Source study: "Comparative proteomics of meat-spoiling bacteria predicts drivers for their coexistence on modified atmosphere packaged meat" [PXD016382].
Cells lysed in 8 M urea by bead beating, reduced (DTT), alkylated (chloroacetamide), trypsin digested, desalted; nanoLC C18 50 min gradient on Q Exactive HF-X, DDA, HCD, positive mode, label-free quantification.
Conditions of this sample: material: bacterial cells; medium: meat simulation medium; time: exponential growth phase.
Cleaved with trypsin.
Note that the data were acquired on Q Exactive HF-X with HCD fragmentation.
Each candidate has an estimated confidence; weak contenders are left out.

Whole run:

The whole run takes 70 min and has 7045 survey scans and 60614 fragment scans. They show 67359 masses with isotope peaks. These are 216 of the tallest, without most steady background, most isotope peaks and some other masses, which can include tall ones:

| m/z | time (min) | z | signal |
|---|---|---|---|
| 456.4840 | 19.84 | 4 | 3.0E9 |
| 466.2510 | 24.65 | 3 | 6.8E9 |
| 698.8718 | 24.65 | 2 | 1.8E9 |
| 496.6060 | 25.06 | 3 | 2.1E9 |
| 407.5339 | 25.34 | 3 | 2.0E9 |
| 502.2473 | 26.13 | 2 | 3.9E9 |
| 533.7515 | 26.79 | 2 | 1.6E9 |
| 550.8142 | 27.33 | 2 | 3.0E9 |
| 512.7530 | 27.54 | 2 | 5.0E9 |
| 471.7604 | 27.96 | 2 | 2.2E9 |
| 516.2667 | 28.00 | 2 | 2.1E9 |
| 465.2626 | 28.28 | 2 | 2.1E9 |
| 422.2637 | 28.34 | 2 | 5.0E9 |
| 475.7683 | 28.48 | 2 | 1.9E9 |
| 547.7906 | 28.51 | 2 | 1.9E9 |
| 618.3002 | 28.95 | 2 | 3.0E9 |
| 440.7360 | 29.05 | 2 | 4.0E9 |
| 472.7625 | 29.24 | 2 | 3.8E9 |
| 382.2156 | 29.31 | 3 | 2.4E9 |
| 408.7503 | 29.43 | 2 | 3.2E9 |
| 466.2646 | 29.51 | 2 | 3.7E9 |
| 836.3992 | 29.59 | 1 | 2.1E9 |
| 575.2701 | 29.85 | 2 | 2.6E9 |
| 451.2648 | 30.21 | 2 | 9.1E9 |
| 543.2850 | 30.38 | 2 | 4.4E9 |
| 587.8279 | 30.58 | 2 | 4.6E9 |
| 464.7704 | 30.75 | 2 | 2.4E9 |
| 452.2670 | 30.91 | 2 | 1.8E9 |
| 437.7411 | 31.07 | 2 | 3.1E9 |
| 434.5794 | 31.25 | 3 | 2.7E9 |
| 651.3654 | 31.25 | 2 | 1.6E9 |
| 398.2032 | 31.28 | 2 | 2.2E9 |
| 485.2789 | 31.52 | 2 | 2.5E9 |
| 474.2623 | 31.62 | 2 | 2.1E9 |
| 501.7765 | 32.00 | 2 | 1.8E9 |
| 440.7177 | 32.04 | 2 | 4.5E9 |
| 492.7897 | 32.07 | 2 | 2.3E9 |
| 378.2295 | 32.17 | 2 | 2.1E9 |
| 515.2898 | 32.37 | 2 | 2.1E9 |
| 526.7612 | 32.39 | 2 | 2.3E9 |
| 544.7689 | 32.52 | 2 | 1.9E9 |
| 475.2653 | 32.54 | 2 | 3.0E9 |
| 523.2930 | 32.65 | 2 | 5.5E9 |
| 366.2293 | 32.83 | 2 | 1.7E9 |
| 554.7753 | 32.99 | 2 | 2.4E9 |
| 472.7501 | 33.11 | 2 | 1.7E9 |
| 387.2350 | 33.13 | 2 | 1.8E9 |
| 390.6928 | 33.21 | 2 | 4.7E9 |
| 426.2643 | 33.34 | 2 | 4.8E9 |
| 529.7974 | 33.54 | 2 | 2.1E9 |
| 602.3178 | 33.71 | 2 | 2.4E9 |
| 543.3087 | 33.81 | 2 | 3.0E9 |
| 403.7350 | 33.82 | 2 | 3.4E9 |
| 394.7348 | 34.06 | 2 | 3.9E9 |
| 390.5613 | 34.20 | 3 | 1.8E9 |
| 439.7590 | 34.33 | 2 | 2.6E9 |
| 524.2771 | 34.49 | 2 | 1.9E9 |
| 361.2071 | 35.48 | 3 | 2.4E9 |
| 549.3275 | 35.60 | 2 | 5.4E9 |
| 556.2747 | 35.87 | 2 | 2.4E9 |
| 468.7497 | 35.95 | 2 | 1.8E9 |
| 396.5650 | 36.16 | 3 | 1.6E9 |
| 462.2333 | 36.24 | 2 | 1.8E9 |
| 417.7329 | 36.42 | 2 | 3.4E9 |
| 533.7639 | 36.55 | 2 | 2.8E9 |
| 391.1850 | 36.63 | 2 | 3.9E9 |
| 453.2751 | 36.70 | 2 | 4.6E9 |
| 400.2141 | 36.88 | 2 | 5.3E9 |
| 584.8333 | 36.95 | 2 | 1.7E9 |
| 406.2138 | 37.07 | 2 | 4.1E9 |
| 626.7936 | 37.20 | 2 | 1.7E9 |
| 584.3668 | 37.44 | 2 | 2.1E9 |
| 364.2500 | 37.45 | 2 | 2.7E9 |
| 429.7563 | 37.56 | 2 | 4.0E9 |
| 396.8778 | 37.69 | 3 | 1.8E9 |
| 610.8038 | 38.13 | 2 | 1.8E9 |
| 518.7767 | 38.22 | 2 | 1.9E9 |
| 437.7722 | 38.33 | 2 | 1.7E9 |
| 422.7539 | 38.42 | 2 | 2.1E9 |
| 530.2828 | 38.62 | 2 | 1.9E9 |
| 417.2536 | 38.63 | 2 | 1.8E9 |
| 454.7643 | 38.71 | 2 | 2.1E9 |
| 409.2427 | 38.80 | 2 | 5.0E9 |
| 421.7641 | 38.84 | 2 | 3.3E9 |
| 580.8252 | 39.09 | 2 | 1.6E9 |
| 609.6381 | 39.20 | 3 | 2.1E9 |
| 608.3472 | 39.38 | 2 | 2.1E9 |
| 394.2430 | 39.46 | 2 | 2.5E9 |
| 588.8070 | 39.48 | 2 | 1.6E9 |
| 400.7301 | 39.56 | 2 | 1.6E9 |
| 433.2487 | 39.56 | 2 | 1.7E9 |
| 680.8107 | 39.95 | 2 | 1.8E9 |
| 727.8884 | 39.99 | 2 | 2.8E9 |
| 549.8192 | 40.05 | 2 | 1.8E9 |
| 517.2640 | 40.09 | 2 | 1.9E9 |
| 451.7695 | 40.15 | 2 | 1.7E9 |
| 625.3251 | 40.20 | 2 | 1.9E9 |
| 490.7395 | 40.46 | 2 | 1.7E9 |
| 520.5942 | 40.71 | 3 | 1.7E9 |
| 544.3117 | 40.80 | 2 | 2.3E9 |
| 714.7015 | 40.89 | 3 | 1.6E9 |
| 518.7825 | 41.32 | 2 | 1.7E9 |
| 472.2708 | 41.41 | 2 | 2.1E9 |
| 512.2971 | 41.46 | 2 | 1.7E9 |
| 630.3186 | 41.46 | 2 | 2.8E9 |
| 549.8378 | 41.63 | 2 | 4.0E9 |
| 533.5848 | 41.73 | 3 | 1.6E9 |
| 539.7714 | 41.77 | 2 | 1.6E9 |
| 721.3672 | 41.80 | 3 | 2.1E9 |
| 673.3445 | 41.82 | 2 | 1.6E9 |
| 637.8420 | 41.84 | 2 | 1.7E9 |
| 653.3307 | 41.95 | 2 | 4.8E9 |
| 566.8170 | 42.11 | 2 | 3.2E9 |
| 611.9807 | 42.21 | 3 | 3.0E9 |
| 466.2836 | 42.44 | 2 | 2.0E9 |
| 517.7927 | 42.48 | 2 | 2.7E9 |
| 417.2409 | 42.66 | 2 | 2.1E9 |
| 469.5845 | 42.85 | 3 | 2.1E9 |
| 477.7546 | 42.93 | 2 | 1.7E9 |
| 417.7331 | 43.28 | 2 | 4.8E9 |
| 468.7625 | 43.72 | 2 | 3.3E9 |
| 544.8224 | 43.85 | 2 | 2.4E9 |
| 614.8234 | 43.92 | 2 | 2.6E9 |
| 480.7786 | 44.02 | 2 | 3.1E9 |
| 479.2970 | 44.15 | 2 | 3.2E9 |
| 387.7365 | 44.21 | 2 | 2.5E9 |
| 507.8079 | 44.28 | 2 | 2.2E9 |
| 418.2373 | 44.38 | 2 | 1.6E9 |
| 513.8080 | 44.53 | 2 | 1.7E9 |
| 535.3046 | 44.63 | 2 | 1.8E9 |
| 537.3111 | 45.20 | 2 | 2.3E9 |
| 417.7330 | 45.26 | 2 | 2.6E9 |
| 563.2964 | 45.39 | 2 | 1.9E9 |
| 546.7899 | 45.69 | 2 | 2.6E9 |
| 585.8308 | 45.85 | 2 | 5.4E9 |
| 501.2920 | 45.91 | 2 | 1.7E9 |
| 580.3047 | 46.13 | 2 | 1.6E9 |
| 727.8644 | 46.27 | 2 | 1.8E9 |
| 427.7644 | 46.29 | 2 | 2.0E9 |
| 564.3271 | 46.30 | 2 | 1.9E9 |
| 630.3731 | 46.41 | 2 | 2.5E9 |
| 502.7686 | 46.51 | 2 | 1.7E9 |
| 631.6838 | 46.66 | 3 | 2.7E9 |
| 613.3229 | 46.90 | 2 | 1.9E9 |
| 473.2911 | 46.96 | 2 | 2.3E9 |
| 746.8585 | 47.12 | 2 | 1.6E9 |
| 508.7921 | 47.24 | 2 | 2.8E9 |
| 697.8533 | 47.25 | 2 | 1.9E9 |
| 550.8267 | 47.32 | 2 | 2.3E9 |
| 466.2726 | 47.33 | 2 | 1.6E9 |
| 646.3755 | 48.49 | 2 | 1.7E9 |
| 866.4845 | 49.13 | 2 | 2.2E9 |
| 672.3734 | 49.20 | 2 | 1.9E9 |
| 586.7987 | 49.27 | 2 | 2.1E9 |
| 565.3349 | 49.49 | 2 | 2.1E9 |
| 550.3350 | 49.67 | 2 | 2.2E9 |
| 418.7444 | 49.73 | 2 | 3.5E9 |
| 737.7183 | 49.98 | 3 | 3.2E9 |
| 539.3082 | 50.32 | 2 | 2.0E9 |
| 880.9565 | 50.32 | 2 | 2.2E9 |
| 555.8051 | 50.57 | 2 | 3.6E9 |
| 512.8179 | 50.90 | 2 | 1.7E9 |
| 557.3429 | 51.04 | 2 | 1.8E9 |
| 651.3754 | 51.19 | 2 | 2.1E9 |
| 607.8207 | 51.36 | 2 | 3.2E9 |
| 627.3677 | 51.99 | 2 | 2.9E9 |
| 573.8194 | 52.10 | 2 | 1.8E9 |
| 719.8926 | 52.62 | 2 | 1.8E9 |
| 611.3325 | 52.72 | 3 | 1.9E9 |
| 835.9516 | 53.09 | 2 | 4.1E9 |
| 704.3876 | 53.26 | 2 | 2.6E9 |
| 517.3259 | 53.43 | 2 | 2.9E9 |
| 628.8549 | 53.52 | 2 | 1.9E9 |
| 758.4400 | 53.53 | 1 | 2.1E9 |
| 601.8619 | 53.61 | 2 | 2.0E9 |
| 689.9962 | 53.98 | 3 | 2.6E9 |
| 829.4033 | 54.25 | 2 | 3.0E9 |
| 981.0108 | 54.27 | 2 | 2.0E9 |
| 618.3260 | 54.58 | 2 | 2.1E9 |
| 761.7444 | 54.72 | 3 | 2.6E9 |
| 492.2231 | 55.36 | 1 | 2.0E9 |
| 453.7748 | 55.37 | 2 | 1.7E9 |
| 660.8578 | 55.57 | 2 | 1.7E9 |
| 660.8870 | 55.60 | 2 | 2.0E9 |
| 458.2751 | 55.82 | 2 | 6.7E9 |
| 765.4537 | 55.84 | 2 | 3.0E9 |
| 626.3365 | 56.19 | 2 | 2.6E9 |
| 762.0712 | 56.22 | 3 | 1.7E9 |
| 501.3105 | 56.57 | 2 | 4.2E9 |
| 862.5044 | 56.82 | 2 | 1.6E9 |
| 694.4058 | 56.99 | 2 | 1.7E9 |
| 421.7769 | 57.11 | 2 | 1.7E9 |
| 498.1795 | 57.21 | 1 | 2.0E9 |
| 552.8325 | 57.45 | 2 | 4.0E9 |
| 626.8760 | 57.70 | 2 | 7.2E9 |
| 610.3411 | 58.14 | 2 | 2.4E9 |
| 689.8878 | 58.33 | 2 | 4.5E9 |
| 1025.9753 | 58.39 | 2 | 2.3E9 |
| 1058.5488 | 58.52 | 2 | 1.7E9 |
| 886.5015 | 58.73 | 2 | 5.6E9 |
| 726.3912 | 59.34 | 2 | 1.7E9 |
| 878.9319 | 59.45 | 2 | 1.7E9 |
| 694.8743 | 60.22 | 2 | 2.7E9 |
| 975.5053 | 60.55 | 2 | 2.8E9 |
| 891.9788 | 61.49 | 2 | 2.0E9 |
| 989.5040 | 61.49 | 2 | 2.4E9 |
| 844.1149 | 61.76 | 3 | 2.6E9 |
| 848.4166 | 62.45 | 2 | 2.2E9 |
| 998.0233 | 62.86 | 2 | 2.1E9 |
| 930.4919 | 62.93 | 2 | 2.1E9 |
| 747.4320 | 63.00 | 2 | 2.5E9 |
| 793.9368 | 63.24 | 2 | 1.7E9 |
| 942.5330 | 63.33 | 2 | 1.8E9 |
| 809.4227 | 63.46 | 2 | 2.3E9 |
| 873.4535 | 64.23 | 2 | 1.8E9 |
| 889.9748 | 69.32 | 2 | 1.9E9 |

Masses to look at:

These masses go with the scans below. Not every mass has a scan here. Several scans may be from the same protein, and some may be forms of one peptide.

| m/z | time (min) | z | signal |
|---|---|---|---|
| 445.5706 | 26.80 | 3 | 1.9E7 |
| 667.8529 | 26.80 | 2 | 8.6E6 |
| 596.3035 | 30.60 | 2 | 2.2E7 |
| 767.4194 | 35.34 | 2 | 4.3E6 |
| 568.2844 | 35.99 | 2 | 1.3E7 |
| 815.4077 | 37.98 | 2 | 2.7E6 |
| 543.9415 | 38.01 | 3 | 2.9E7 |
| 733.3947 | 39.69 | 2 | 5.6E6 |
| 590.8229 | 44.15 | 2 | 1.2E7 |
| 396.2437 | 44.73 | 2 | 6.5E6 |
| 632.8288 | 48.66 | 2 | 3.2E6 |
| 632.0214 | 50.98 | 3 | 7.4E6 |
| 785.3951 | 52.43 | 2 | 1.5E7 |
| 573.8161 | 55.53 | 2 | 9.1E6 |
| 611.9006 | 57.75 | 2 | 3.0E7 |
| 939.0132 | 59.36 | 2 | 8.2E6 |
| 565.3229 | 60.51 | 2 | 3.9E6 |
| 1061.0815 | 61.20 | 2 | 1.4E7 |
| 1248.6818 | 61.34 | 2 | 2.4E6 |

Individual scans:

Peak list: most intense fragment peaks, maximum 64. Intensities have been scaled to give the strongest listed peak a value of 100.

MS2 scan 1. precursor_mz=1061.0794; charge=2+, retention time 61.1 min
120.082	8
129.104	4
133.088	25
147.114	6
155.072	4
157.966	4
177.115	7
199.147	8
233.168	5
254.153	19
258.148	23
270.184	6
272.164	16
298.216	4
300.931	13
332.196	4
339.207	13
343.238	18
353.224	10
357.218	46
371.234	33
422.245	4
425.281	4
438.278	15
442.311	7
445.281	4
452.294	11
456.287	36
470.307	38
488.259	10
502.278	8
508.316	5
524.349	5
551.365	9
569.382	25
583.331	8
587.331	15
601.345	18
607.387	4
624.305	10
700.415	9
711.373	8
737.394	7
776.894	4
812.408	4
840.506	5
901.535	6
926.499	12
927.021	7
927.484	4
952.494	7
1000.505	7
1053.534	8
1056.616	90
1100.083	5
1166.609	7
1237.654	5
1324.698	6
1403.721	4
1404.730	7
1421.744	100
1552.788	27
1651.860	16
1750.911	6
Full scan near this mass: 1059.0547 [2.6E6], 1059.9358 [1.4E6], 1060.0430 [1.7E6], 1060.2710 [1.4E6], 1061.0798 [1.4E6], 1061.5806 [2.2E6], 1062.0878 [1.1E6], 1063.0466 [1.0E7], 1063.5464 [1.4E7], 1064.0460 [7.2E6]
Identified fragments: 147.114 [y1+ +K], 422.245 [y3+ +FQ], 624.305 [y5+ +SD], 737.394 [y6+ +L], 1053.534 [y9+ +TSQ], 1166.609 [y10+ +L], 1237.654 [y11+ +A], 1324.698 [y12+ +S], 1421.744 [y13+ +P], 711.373 [y13++], 1552.788 [y14+ +M], 776.894 [y14++], 1651.860 [y15+ +V], 1750.911 [y16+ +V], 272.164 [b3+ +ISA], 371.234 [b4+ +V], 470.307 [b5+ +V], 700.415 [b7+ +VM], 129.104 [y1-H2O+], 258.148 [y2-NH3+], 1403.721 [y13-H2O+], 1404.730 [y13-NH3+], 952.494 [y18-NH3++], 254.153 [b3-H2O+], 353.224 [b4-H2O+], 452.294 [b5-H2O+], 551.365 [b6-H2O+], 343.238 [a4+], 199.147 [internal VV], 270.184 [internal AVV], 298.216 [internal VVV], 357.218 [internal SAVV], 120.082 [imm. F]
Rank 1: ISAVVVMPSALTSQLSDFQK, probability 99%
Protein: ABC transporter permease (KIJ12_00510, A0A9Q3STZ3)

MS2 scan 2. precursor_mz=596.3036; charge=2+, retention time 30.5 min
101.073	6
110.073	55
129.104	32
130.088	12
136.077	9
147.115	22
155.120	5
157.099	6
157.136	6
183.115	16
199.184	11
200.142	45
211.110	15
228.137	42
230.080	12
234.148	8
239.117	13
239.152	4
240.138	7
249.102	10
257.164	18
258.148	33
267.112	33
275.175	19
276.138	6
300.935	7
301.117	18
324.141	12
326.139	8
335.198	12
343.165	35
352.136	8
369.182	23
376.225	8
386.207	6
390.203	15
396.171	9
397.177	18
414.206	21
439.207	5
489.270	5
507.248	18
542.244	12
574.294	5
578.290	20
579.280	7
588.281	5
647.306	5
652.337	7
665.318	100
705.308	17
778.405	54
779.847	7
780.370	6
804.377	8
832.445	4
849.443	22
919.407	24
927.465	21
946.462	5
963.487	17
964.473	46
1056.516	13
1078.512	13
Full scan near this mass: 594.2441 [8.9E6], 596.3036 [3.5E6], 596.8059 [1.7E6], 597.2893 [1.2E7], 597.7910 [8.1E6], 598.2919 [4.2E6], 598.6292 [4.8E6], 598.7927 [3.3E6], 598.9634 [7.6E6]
Identified fragments: 147.115 [y1+ +K], 234.148 [y2+ +S], 335.198 [y3+ +T], 507.248 [y5+ +GD], 578.290 [y6+ +A], 665.318 [y7+ +S], 778.405 [y8+ +I], 849.443 [y9+ +A], 964.473 [y10+ +D], 1078.512 [y11+ +N], 228.137 [b2+ +LN], 343.165 [b3+ +D], 414.206 [b4+ +A], 129.104 [y1-H2O+], 130.088 [y1-NH3+], 647.306 [y7-H2O+], 946.462 [y10-H2O+], 211.110 [b2-NH3+], 326.139 [b3-NH3+], 397.177 [b4-NH3+], 200.142 [a2+], 386.207 [a4+], 230.080 [internal ND], 301.117 [internal NDA]
Rank 1: LNDAISAGDTSK, probability 99%
Protein: ABC transporter permease (KIJ12_00510, A0A9Q3STZ3)
Likely interfering peptide: HEFQYVDQK, charge 2, m/z 597.29; its peaks: 267.112 [b2+], 275.175 [y2+], 390.203 [y3+], 489.270 [y4+], 542.244 [b4+], 652.337 [y5+], 705.308 [b5+], 804.377 [b6+], 919.407 [b7+], 927.465 [y7+], 1056.516 [y8+]

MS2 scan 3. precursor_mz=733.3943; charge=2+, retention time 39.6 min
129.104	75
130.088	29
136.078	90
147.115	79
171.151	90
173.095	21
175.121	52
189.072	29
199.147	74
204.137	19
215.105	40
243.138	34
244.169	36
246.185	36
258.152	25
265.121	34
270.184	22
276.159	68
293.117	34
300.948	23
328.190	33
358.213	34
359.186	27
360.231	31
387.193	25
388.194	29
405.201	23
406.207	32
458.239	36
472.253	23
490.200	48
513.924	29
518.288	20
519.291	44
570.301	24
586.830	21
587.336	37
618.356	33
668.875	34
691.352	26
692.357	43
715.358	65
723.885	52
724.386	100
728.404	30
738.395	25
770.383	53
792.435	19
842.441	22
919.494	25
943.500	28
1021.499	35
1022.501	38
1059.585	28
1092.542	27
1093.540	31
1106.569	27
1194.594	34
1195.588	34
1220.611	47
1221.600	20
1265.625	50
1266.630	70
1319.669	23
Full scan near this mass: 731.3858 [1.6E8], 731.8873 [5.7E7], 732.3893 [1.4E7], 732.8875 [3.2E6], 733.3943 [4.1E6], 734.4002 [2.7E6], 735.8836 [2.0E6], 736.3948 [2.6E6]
Identified fragments: 147.115 [y1+ +K], 246.185 [y2+ +V], 360.231 [y3+ +N], 738.395 [y6+ +NTY], 668.875 [y11++], 728.404 [b6+], 842.441 [b7+ +N], 943.500 [b8+ +T], 472.253 [b8++], 1106.569 [b9+ +Y], 1220.611 [b10+ +N], 1319.669 [b11+ +V], 129.104 [y1-H2O+], 130.088 [y1-NH3+], 724.386 [precursor-H2O++], 136.078 [imm. Y]
Rank 1: ERDTILNTYNVK, probability 99%
Protein: Cys-tRNA(Pro)/Cys-tRNA(Cys) deacylase (C122C_1578, A0A9Q3SVC5)

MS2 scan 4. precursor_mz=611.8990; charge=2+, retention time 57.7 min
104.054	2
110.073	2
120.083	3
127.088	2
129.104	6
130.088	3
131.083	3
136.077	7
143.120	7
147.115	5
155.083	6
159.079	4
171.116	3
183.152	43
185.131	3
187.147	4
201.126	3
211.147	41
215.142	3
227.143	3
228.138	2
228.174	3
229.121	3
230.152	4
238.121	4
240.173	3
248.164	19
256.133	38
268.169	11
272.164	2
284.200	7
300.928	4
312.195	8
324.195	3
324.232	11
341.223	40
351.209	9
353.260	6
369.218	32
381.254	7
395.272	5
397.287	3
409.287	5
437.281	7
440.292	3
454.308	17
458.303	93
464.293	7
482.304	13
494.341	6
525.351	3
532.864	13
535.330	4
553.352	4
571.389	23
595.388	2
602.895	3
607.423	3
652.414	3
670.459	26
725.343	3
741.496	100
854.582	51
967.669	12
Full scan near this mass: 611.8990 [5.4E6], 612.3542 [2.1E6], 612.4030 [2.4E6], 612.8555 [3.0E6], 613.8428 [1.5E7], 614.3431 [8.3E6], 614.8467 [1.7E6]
Identified fragments: 147.115 [y1+ +K], 248.164 [y2+ +T], 458.303 [y4+ +PI], 571.389 [y5+ +L], 670.459 [y6+ +V], 741.496 [y7+ +A], 854.582 [y8+ +I], 967.669 [y9+ +L], 532.864 [y10++ +P], 159.079 [b2+ +TG], 256.133 [b3+ +P], 369.218 [b4+ +L], 482.304 [b5+ +I], 652.414 [b7+ +AV], 129.104 [y1-H2O+], 130.088 [y1-NH3+], 230.152 [y2-H2O+], 440.292 [y4-H2O+], 238.121 [b3-H2O+], 351.209 [b4-H2O+], 464.293 [b5-H2O+], 535.330 [b6-H2O+], 131.083 [a2+], 228.138 [a3+], 341.223 [a4+], 454.308 [a5+], 602.895 [precursor-H2O++], 127.088 [internal GP-CO], 143.120 [internal AV-CO], 155.083 [internal GP], 171.116 [internal AV], 183.152 [internal PL-CO], 185.131 [internal IA], 187.147 [internal IT-CO], 211.147 [internal PL], 215.142 [internal IT], 268.169 [internal GPL], 284.200 [internal IAV], 312.195 [internal PIT], 324.232 [internal PLI], 381.254 [internal GPLI], 395.272 [internal PLIA], 397.287 [internal LIAV], 494.341 [internal PLIAV], 607.423 [internal PLIAVL]
Rank 1: TGPLIAVLPITK, probability 99%
Protein: Cys-tRNA(Pro)/Cys-tRNA(Cys) deacylase (C122C_1578, A0A9Q3SVC5)

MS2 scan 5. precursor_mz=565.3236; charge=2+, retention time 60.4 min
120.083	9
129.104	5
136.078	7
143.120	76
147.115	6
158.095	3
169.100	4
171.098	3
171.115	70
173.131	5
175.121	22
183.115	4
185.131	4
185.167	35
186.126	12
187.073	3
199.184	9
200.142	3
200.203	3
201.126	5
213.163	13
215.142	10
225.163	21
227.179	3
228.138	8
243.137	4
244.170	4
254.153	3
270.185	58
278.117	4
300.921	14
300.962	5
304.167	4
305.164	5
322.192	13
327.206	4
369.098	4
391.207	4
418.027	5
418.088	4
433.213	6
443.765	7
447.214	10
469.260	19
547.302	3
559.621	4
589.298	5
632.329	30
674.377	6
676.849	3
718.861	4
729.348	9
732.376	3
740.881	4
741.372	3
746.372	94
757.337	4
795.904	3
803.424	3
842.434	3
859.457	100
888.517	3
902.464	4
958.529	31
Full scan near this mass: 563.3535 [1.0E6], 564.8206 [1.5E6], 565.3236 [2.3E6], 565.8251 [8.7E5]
Identified fragments: 175.121 [y1+ +R], 322.192 [y2+ +F], 469.260 [y3+ +F], 632.329 [y4+ +Y], 746.372 [y5+ +N], 859.457 [y6+ +I], 958.529 [y7+ +V], 171.115 [b2+ +GL], 270.185 [b3+ +V], 158.095 [y1-NH3+], 305.164 [y2-NH3+], 729.348 [y5-NH3+], 842.434 [y6-NH3+], 143.120 [a2+], 185.167 [internal LV-CO], 200.142 [internal IN-CO], 213.163 [internal LV], 228.138 [internal IN], 278.117 [internal NY], 327.206 [internal VIN], 120.083 [imm. F], 136.078 [imm. Y]
Rank 1: GLVINYFFR isolated at M+1, probability 99%
Protein: CPBP family intramembrane metalloprotease (KIJ12_03395, A0A9Q3SX41)

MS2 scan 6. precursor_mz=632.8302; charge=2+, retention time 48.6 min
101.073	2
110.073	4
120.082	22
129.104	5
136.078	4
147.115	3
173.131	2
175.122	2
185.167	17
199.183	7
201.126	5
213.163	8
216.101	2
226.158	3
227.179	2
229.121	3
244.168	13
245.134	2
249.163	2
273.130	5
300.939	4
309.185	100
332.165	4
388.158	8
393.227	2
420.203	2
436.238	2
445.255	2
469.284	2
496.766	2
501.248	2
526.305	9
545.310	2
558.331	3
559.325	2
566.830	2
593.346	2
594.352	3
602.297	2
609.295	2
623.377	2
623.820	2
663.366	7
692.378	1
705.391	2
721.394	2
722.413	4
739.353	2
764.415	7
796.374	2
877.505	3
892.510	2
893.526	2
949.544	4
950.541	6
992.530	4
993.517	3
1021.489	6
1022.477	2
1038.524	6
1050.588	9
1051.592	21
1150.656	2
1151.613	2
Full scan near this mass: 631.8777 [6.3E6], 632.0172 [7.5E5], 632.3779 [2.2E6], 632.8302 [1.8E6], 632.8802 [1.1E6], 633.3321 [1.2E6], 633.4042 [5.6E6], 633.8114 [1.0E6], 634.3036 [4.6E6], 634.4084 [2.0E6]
Identified fragments: 147.115 [y1+ +K], 244.168 [y2+ +P], 469.284 [y4+ +PQ], 526.305 [y5+ +G], 663.366 [y6+ +H], 764.415 [y7+ +T], 877.505 [y8+ +L], 992.530 [y9+ +D], 496.766 [y9++], 273.130 [b2+ +(fo)-ML], 388.158 [b3+ +D], 501.248 [b4+ +L], 602.297 [b5+ +T], 739.353 [b6+ +H], 796.374 [b7+ +G], 1021.489 [b9+ +PQ], 129.104 [y1-H2O+], 226.158 [y2-H2O+], 245.134 [a2+], 623.820 [precursor-H2O++], 420.203 [internal HGPQ], 101.073 [imm. Q], 110.073 [imm. H]
Rank 1: (fo)-MLDLTHGPQPK, probability 80%
Protein: CPBP family intramembrane metalloprotease (KIJ12_03395, A0A9Q3SX41), if the peptide is right

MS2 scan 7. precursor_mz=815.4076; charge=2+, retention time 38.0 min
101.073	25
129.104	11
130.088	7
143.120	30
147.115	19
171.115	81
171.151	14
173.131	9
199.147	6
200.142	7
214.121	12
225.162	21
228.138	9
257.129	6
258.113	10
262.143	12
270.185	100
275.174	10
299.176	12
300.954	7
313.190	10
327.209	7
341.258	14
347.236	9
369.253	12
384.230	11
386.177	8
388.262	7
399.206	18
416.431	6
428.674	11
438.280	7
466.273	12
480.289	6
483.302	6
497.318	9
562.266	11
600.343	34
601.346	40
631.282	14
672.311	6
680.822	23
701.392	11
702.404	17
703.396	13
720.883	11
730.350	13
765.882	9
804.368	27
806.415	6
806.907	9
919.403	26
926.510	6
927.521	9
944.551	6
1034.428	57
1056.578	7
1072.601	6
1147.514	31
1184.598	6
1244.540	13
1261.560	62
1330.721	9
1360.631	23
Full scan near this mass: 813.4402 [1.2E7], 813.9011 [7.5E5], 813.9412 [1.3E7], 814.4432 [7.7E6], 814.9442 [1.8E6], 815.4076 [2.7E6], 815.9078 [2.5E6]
Identified fragments: 147.115 [y1+ +K], 262.143 [y2+ +D], 399.206 [y3+ +H], 562.266 [y4+ +Y], 804.368 [y7+ +GGQ], 919.403 [y8+ +D], 1034.428 [y9+ +D], 1147.514 [y10+ +L], 1261.560 [y11+ +N], 631.282 [y11++], 1360.631 [y12+ +V], 680.822 [y12++], 730.350 [y13++ +V], 765.882 [y14++ +A], 171.115 [b2+ +VA], 270.185 [b3+ +V], 369.253 [b4+ +V], 483.302 [b5+ +N], 129.104 [y1-H2O+], 130.088 [y1-NH3+], 672.311 [y5-H2O+], 1244.540 [y11-NH3+], 466.273 [b5-NH3+], 143.120 [a2+], 341.258 [a4+], 171.151 [internal VV-CO], 199.147 [internal VV], 200.142 [internal NL-CO], 214.121 [internal VN], 228.138 [internal NL], 313.190 [internal VVN], 327.209 [internal VNL], 384.230 [internal AVVN], 101.073 [imm. Q]
Rank 1: VAVVNLDDGGQYHDK, probability 99%
Protein: ABC transporter permease (KIJ12_00510, A0A9Q3STZ3)

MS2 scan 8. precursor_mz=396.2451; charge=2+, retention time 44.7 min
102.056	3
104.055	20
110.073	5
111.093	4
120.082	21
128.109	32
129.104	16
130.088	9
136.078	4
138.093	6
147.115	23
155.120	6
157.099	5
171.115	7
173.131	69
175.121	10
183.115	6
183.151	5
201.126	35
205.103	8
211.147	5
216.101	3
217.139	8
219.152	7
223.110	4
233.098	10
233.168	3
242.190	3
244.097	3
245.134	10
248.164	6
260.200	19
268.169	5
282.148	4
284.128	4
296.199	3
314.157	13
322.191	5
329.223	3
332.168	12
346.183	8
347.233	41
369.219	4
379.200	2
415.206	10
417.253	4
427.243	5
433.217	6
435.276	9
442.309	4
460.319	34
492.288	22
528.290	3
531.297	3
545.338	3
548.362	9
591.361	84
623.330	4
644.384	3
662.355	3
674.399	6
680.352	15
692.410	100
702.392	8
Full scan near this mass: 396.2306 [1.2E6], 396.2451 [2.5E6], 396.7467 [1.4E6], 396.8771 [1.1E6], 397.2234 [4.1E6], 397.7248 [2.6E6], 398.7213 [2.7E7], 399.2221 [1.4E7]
Identified fragments: 147.115 [y1+ +K], 260.200 [y2+ +L], 347.233 [y3+ +S], 460.319 [y4+ +L], 591.361 [y5+ +M], 692.410 [y6+ +T], 201.126 [b2+ +VT], 332.168 [b3+ +M], 129.104 [y1-H2O+], 130.088 [y1-NH3+], 242.190 [y2-H2O+], 329.223 [y3-H2O+], 442.309 [y4-H2O+], 674.399 [y6-H2O+], 183.115 [b2-H2O+], 314.157 [b3-H2O+], 427.243 [b4-H2O+], 173.131 [a2+], 205.103 [internal TM-CO], 217.139 [internal ML-CO], 233.098 [internal TM], 245.134 [internal ML], 346.183 [internal TML], 433.217 [internal TMLS], 104.055 [imm. M]
Rank 1: VTMLSLK, probability 99%
Protein: Cys-tRNA(Pro)/Cys-tRNA(Cys) deacylase (C122C_1578, A0A9Q3SVC5)

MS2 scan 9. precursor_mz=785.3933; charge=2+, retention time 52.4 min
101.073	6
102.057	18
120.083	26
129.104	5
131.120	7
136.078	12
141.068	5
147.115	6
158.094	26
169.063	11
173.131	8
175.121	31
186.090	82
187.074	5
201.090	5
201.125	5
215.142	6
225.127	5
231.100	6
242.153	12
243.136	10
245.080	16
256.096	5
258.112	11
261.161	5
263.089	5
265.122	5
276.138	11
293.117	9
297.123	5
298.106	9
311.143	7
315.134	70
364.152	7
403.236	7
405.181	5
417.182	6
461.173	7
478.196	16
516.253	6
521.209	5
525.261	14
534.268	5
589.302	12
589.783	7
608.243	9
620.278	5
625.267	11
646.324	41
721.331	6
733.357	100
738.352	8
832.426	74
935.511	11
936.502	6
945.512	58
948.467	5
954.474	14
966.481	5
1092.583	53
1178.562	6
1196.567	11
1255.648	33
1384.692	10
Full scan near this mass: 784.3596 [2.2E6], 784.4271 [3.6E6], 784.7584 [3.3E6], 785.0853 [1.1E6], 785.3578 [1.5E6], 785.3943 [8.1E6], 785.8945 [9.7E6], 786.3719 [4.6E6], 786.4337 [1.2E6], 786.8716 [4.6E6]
Identified fragments: 175.121 [y1+ +R], 403.236 [y3+ +LD], 589.302 [y5+ +GE], 646.324 [y6+ +G], 733.357 [y7+ +S], 832.426 [y8+ +V], 945.512 [y9+ +L], 1092.583 [y10+ +F], 1255.648 [y11+ +Y], 1384.692 [y12+ +E], 186.090 [b2+ +NA], 315.134 [b3+ +E], 478.196 [b4+ +Y], 625.267 [b5+ +F], 738.352 [b6+ +L], 169.063 [b2-NH3+], 297.123 [b3-H2O+], 298.106 [b3-NH3+], 461.173 [b4-NH3+], 608.243 [b5-NH3+], 721.331 [b6-NH3+], 158.094 [a2+], 187.074 [internal GE], 201.090 [internal AE], 215.142 [internal EL-CO], 225.127 [internal EL-H2O], 243.136 [internal EL], 261.161 [internal FL], 265.122 [internal EY-CO], 293.117 [internal EY], 311.143 [internal YF], 364.152 [internal AEY], 102.057 [imm. E], 120.083 [imm. F], 136.078 [imm. Y]
Rank 1: NAEYFLVSGGELDR, probability 99%
Protein: Cys-tRNA(Pro)/Cys-tRNA(Cys) deacylase (C122C_1578, A0A9Q3SVC5)

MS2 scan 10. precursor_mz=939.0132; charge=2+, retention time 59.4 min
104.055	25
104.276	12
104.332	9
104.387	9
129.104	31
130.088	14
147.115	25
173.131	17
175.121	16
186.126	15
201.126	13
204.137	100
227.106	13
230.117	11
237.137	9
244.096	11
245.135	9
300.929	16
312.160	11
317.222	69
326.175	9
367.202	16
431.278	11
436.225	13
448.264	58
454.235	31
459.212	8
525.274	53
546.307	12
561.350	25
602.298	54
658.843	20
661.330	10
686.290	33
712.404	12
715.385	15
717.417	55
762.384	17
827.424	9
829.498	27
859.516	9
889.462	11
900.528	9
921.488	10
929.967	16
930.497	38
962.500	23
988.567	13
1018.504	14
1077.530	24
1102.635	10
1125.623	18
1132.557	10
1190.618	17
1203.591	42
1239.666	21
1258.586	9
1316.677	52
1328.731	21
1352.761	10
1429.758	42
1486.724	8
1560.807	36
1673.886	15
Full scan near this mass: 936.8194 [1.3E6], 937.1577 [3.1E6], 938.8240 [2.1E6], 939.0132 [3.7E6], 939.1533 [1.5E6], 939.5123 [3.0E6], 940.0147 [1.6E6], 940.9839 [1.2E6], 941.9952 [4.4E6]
Identified fragments: 147.115 [y1+ +K], 204.137 [y2+ +G], 317.222 [y3+ +I], 448.264 [y4+ +M], 561.350 [y5+ +L], 859.516 [y8+ +NAL], 988.567 [y9+ +E], 1125.623 [y10+ +H], 1239.666 [y11+ +N], 1352.761 [y12+ +L], 712.404 [y13++ +A], 326.175 [b3+ +(pyro)-QLT], 454.235 [b4+ +Q], 525.274 [b5+ +A], 889.462 [b8+ +LNH], 1018.504 [b9+ +E], 1132.557 [b10+ +N], 1203.591 [b11+ +A], 602.298 [b11++], 1316.677 [b12+ +L], 658.843 [b12++], 1429.758 [b13+ +L], 715.385 [b13++], 1560.807 [b14+ +M], 1673.886 [b15+ +I], 129.104 [y1-H2O+], 130.088 [y1-NH3+], 186.126 [y2-H2O+], 436.225 [b4-H2O+], 930.497 [precursor-NH3++], 230.117 [internal TQ], 244.096 [internal EN], 245.135 [internal LM], 104.055 [imm. M]
Rank 1: (pyro)-QLTQALNHENALLMIGK, probability 99%
Protein: ABC transporter permease (KIJ12_00510, A0A9Q3STZ3)
Likely interfering peptide: HVLGYADANSTELNPETTAPIIDLMK, charge 3, m/z 938.49; its peaks: 237.137 [b2+], 829.498 [y7+], 900.528 [y8+], 1102.635 [y10+], 1258.586 [b12+], 1328.731 [y12+]

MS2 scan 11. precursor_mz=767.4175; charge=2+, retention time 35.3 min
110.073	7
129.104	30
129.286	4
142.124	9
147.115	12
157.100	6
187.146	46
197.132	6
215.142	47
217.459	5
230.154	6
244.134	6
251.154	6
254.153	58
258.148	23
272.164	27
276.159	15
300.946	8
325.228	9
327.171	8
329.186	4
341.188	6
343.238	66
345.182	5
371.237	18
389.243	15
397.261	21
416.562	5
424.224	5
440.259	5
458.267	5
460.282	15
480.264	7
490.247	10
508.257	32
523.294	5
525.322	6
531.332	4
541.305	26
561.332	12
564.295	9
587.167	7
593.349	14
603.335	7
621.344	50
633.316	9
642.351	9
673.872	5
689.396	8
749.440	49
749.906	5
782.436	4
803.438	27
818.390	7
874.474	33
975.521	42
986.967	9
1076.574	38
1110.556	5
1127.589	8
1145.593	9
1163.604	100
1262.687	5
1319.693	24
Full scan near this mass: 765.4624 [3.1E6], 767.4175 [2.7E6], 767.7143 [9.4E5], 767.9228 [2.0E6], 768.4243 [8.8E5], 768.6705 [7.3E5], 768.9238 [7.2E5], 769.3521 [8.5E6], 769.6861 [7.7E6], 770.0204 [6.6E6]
Identified fragments: 147.115 [y1+ +K], 276.159 [y2+ +E], 389.243 [y3+ +I], 460.282 [y4+ +A], 561.332 [y5+ +T], 689.396 [y6+ +Q], 803.438 [y7+ +N], 874.474 [y8+ +A], 975.521 [y9+ +T], 1076.574 [y10+ +T], 1163.604 [y11+ +S], 1319.693 [y13+ +GV], 215.142 [b2+ +LT], 272.164 [b3+ +G], 371.237 [b4+ +V], 458.267 [b5+ +S], 1145.593 [b12+], 129.104 [y1-H2O+], 258.148 [y2-H2O+], 197.132 [b2-H2O+], 254.153 [b3-H2O+], 440.259 [b5-H2O+], 541.305 [b6-H2O+], 642.351 [b7-H2O+], 1127.589 [b12-H2O+], 187.146 [a2+], 343.238 [a4+], 157.100 [internal GV], 244.134 [internal GVS], 345.182 [internal TGVS]
Rank 1: LTGVSTTANQTAIEK, probability 99%
Protein: CPBP family intramembrane metalloprotease (KIJ12_03395, A0A9Q3SX41)

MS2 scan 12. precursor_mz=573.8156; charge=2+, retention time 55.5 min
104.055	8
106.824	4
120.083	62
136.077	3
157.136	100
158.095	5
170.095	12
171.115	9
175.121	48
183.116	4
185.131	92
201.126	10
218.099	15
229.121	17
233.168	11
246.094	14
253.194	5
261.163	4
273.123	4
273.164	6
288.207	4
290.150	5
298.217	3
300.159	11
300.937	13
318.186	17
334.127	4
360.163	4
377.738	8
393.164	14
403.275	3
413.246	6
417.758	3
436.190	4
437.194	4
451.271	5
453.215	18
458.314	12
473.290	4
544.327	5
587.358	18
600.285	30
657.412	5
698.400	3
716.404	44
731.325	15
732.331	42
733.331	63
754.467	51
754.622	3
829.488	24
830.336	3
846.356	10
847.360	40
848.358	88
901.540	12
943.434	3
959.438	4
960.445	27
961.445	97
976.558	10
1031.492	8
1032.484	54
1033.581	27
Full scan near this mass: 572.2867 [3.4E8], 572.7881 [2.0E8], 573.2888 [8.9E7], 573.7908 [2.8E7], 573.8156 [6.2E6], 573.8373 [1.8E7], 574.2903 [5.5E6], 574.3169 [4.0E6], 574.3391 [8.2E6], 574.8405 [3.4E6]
Identified fragments: 175.121 [y1+ +R], 473.290 [y4+ +ALN], 544.327 [y5+ +A], 657.412 [y6+ +L], 754.467 [y7+ +P], 377.738 [y7++], 901.540 [y8+ +F], 451.271 [y8++], 246.094 [b2+ +NM], 393.164 [b3+ +F], 158.095 [y1-NH3+], 218.099 [a2+], 104.055 [imm. M], 120.083 [imm. F]
Rank 1: NMFPLAALNR, probability 98%
Protein: ABC transporter permease (KIJ12_00510, A0A9Q3STZ3)
Likely interfering peptide: LALDMFYDR, charge 2, m/z 572.29; its peaks: 185.131 [b2+], 290.150 [y2+], 298.217 [b3+], 413.246 [b4+], 453.215 [y3+], 600.285 [y4+], 731.325 [y5+], 846.356 [y6+], 959.438 [y7+]

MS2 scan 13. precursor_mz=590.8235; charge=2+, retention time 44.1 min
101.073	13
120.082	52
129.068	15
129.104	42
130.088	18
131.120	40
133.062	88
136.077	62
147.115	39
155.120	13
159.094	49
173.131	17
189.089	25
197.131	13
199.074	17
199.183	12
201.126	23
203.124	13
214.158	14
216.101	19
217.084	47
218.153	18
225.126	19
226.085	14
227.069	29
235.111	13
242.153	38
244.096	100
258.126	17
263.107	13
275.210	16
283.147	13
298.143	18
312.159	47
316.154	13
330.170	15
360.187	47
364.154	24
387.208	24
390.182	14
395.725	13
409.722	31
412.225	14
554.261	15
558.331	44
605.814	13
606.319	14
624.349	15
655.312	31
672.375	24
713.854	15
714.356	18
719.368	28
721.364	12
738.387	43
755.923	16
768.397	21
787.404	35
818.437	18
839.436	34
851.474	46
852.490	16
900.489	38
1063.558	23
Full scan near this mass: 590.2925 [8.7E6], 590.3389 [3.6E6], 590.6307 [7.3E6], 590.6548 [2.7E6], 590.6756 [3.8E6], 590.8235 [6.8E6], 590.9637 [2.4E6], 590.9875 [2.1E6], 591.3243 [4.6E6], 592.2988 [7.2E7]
Identified fragments: 147.115 [y1+ +K], 738.387 [y6+], 851.474 [y7+ +L], 217.084 [b2+ +DT], 330.170 [b3+ +I], 129.104 [y1-H2O+], 130.088 [y1-NH3+], 721.364 [y6-NH3+], 199.074 [b2-H2O+], 312.159 [b3-H2O+], 189.089 [a2+], 136.077 [imm. Y]
Rank 1: DTILNTYNVK, probability 90%
Protein: Cys-tRNA(Pro)/Cys-tRNA(Cys) deacylase (C122C_1578, A0A9Q3SVC5)
Likely interfering peptide: DQVTDFYLDNPGEKK, charge 3, m/z 590.29; its peaks: 244.096 [b2+], 275.210 [y2+], 558.331 [y5+], 672.375 [y6+], 787.404 [y7+], 900.489 [y8+], 1063.558 [y9+]

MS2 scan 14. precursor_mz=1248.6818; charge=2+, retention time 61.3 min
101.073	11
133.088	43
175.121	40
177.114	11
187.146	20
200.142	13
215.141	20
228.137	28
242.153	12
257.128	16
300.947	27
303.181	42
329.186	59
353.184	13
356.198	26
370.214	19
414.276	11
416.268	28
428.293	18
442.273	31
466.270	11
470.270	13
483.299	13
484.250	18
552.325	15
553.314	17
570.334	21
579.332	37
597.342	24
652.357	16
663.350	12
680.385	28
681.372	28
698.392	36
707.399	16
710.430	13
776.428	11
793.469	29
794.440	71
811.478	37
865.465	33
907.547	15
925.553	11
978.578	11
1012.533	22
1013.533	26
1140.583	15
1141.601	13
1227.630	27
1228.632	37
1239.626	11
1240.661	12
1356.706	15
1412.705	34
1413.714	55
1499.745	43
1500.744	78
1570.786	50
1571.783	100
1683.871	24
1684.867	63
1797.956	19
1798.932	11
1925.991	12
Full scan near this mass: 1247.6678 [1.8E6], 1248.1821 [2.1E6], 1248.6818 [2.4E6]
Identified fragments: 175.121 [y1+ +R], 303.181 [y2+ +Q], 416.268 [y3+ +I], 579.332 [y4+ +Y], 707.399 [y5+ +Q], 865.465 [y7+ +AS], 1012.533 [y8+ +F], 1140.583 [y9+ +Q], 1227.630 [y10+ +S], 1412.705 [y12+ +GQ], 1499.745 [y13+ +S], 1570.786 [y14+ +A], 1683.871 [y15+ +I], 215.141 [b2+ +TI], 329.186 [b3+ +N], 442.273 [b4+ +L], 570.334 [b5+ +Q], 698.392 [b6+ +Q], 811.478 [b7+ +I], 552.325 [b5-H2O+], 680.385 [b6-H2O+], 681.372 [b6-NH3+], 793.469 [b7-H2O+], 907.547 [b8-NH3+], 978.578 [b9-NH3+], 187.146 [a2+], 414.276 [a4+], 200.142 [internal IN-CO], 228.137 [internal IN], 242.153 [internal LQ], 257.128 [internal QQ], 356.198 [internal NLQ], 370.214 [internal LQQ], 483.299 [internal LQQI], 101.073 [imm. Q], 1013.533 [y8+ isotope], 1228.632 [y10+ isotope], 1413.714 [y12+ isotope], 1500.744 [y13+ isotope], 1571.783 [y14+ isotope], 1684.867 [y15+ isotope]
Rank 1: TINLQQIIASGQSQFASQYIQR isolated at M+2, probability 95%
Protein: ABC transporter permease (KIJ12_00510, A0A9Q3STZ3)

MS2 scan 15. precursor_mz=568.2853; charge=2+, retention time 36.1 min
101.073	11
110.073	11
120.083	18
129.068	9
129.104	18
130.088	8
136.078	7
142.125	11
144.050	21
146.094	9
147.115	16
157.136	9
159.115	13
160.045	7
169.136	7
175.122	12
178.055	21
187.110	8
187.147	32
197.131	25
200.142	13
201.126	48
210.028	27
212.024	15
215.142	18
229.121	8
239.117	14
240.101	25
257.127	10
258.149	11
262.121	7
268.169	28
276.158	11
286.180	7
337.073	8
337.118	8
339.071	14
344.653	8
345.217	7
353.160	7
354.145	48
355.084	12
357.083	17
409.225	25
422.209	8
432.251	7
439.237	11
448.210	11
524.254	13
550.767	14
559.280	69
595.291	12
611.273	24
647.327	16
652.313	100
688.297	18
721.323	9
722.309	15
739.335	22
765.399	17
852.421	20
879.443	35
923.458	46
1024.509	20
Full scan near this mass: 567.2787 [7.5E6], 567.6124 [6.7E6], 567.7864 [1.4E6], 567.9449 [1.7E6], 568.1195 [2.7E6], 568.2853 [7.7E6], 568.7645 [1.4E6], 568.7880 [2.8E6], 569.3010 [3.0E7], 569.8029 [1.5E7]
Identified fragments: 175.122 [y1+ +R], 409.225 [y3+ +FS], 524.254 [y4+ +D], 595.291 [y5+ +A], 652.313 [y6+ +G], 765.399 [y7+ +I], 879.443 [y8+ +N], 257.127 [b2+ +QQ], 239.117 [b2-H2O+], 240.101 [b2-NH3+], 353.160 [b3-H2O+], 354.145 [b3-NH3+], 101.073 [a1+], 559.280 [precursor-H2O++], 120.083 [imm. F]
Rank 1: QQNIGADFSR, probability 99%
Protein: ABC transporter permease (KIJ12_00510, A0A9Q3STZ3)

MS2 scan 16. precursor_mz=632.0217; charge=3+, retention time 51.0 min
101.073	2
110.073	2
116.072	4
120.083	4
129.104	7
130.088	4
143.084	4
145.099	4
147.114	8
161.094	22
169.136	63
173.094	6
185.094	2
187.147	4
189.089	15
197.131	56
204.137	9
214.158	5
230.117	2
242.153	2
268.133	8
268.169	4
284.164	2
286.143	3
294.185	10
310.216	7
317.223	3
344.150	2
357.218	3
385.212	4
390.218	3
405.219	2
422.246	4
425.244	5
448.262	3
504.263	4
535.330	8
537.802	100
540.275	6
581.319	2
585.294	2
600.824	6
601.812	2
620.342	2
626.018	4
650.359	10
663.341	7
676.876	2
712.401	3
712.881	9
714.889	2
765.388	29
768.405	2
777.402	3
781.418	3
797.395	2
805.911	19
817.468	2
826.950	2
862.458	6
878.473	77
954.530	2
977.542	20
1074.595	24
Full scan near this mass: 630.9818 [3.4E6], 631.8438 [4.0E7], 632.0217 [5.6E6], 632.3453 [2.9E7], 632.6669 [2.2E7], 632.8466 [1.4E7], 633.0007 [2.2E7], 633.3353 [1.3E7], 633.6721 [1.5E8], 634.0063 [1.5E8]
Relative to scan 10, the neutral mass is about 17.03 Da heavier. The peaks in common include scan 10's y1+, y2+, y3+, y4+ and y13++.
Identified fragments: 147.114 [y1+ +K], 204.137 [y2+ +G], 317.223 [y3+ +I], 448.262 [y4+ +M], 620.342 [y11++], 676.876 [y12++ +L], 712.401 [y13++ +A], 826.950 [y15++ +TQ], 242.153 [b2+ +QL], 129.104 [y1-H2O+], 130.088 [y1-NH3+], 601.812 [b11-H2O++], 714.889 [b13-H2O++], 101.073 [a1+], 214.158 [a2+], 626.018 [precursor-H2O+++], 110.073 [imm. H]
Rank 1: QLTQALNHENALLMIGK, probability 90%
Protein: ABC transporter permease (KIJ12_00510, A0A9Q3STZ3)
Likely interfering peptide: ATIGEVGNAEHSLINWGK, charge 3, m/z 632.67; its peaks: 173.094 [b2+], 390.218 [y3+], 504.263 [y4+], 817.468 [y7+], 954.530 [y8+]

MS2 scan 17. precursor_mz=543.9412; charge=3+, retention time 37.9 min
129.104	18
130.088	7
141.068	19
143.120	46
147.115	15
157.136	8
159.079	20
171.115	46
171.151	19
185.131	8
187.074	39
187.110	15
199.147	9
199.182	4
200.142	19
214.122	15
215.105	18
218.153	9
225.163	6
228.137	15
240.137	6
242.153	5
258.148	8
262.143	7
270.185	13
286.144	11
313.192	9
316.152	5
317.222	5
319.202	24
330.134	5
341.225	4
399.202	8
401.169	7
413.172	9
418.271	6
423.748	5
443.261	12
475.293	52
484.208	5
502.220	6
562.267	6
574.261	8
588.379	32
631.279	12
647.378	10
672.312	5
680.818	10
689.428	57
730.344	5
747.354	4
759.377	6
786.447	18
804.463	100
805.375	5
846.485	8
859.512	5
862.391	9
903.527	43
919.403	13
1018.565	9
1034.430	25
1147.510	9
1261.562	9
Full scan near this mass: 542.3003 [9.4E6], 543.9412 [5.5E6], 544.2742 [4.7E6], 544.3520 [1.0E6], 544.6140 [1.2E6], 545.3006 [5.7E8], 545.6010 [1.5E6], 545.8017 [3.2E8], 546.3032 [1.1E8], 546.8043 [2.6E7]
The same neutral mass as scan 7, at another charge and at about the same time. Shared peaks include scan 7's y3+, y4+, y8+, y9+, y10+, y11+, y11++ and y12++.
Identified fragments: 147.115 [y1+ +K], 262.143 [y2+ +D], 399.202 [y3+ +H], 562.267 [y4+ +Y], 747.354 [y6+ +GQ], 919.403 [y8+ +DG], 1034.430 [y9+ +D], 1147.510 [y10+ +L], 574.261 [y10++], 1261.562 [y11+ +N], 631.279 [y11++], 680.818 [y12++ +V], 171.115 [b2+ +VA], 270.185 [b3+ +V], 129.104 [y1-H2O+], 130.088 [y1-NH3+], 672.312 [y5-H2O+], 143.120 [a2+], 313.192 [internal VVN], 401.169 [internal LDDG]
Rank 1: VAVVNLDDGGQYHDK, probability 99%
Protein: ABC transporter permease (KIJ12_00510, A0A9Q3STZ3)

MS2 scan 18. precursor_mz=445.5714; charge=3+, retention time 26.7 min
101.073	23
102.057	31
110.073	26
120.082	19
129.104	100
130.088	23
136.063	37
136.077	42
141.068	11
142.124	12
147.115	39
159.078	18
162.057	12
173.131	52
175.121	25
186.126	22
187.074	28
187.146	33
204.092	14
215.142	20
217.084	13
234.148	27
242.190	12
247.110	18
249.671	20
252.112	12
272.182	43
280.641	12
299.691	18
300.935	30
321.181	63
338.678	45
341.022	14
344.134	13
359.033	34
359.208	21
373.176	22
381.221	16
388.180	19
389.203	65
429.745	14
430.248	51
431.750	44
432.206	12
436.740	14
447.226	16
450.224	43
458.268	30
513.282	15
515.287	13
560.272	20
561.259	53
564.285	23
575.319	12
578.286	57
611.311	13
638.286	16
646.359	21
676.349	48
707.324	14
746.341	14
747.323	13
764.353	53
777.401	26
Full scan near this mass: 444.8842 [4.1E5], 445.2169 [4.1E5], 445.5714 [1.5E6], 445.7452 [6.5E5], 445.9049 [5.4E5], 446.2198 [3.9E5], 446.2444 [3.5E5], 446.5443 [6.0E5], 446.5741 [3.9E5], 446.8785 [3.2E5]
Identified fragments: 147.115 [y1+ +K], 234.148 [y2+ +S], 321.181 [y3+ +S], 450.224 [y4+ +E], 578.286 [y5+ +Q], 707.324 [y6+ +E], 764.353 [y7+ +G], 611.311 [y11++], 242.190 [b2+ +LK], 458.268 [b4+ +DT], 129.104 [y1-H2O+], 130.088 [y1-NH3+], 560.272 [y5-H2O+], 561.259 [y5-NH3+], 280.641 [y5-H2O++], 746.341 [y7-H2O+], 747.323 [y7-NH3+], 101.073 [imm. Q], 102.057 [imm. E]
Rank 1: LKDTLGEQESSK, probability 99%
Protein: ABC transporter permease (KIJ12_00510, A0A9Q3STZ3)

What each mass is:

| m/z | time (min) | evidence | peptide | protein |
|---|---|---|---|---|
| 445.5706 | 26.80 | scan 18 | LKDTLGEQESSK | ABC transporter permease (A0A9Q3STZ3) |
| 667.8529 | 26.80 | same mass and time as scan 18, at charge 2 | LKDTLGEQESSK | ABC transporter permease (A0A9Q3STZ3) |
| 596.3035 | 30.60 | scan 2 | LNDAISAGDTSK | ABC transporter permease (A0A9Q3STZ3) |
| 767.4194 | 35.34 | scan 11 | LTGVSTTANQTAIEK | CPBP family intramembrane metalloprotease (A0A9Q3SX41) |
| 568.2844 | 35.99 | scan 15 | QQNIGADFSR | ABC transporter permease (A0A9Q3STZ3) |
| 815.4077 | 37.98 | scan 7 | VAVVNLDDGGQYHDK | ABC transporter permease (A0A9Q3STZ3) |
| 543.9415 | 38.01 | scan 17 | VAVVNLDDGGQYHDK | ABC transporter permease (A0A9Q3STZ3) |
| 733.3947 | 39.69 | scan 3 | ERDTILNTYNVK | Cys-tRNA(Pro)/Cys-tRNA(Cys) deacylase (A0A9Q3SVC5) |
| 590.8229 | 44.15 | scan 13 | DTILNTYNVK | Cys-tRNA(Pro)/Cys-tRNA(Cys) deacylase (A0A9Q3SVC5) |
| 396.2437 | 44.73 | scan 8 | VTMLSLK | Cys-tRNA(Pro)/Cys-tRNA(Cys) deacylase (A0A9Q3SVC5) |
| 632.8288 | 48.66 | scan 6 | (fo)-MLDLTHGPQPK (uncertain) | CPBP family intramembrane metalloprotease (A0A9Q3SX41), if the peptide is right |
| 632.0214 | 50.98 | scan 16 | QLTQALNHENALLMIGK | ABC transporter permease (A0A9Q3STZ3) |
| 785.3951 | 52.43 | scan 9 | NAEYFLVSGGELDR | Cys-tRNA(Pro)/Cys-tRNA(Cys) deacylase (A0A9Q3SVC5) |
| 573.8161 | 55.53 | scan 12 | NMFPLAALNR | ABC transporter permease (A0A9Q3STZ3) |
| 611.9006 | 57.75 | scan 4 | TGPLIAVLPITK | Cys-tRNA(Pro)/Cys-tRNA(Cys) deacylase (A0A9Q3SVC5) |
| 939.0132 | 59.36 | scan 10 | (pyro)-QLTQALNHENALLMIGK | ABC transporter permease (A0A9Q3STZ3) |
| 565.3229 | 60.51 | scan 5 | GLVINYFFR isolated at M+1 | CPBP family intramembrane metalloprotease (A0A9Q3SX41) |
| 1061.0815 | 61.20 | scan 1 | ISAVVVMPSALTSQLSDFQK | ABC transporter permease (A0A9Q3STZ3) |
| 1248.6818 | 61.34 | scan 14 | TINLQQIIASGQSQFASQYIQR isolated at M+2 | ABC transporter permease (A0A9Q3STZ3) |

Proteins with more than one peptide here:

- Scans 1, 2, 7, 10, 12, 14, 15, 16, 17 and 18: 8 peptides of ABC transporter permease (KIJ12_00510, A0A9Q3STZ3). These scans cover residues 47-71, 99-118, 122-160, 220-231, 292-303 and 458-467 of its 514 residues.
- Scans 3, 4, 8, 9 and 13: 5 peptides of Cys-tRNA(Pro)/Cys-tRNA(Cys) deacylase (C122C_1578, A0A9Q3SVC5). These scans cover residues 36-47, 62-73, 89-95 and 129-142 of its 166 residues.
- Scans 5 and 11: 2 peptides of CPBP family intramembrane metalloprotease (KIJ12_03395, A0A9Q3SX41). These scans cover residues 112-126 and 156-164 of its 244 residues. Scan 6 may belong here too.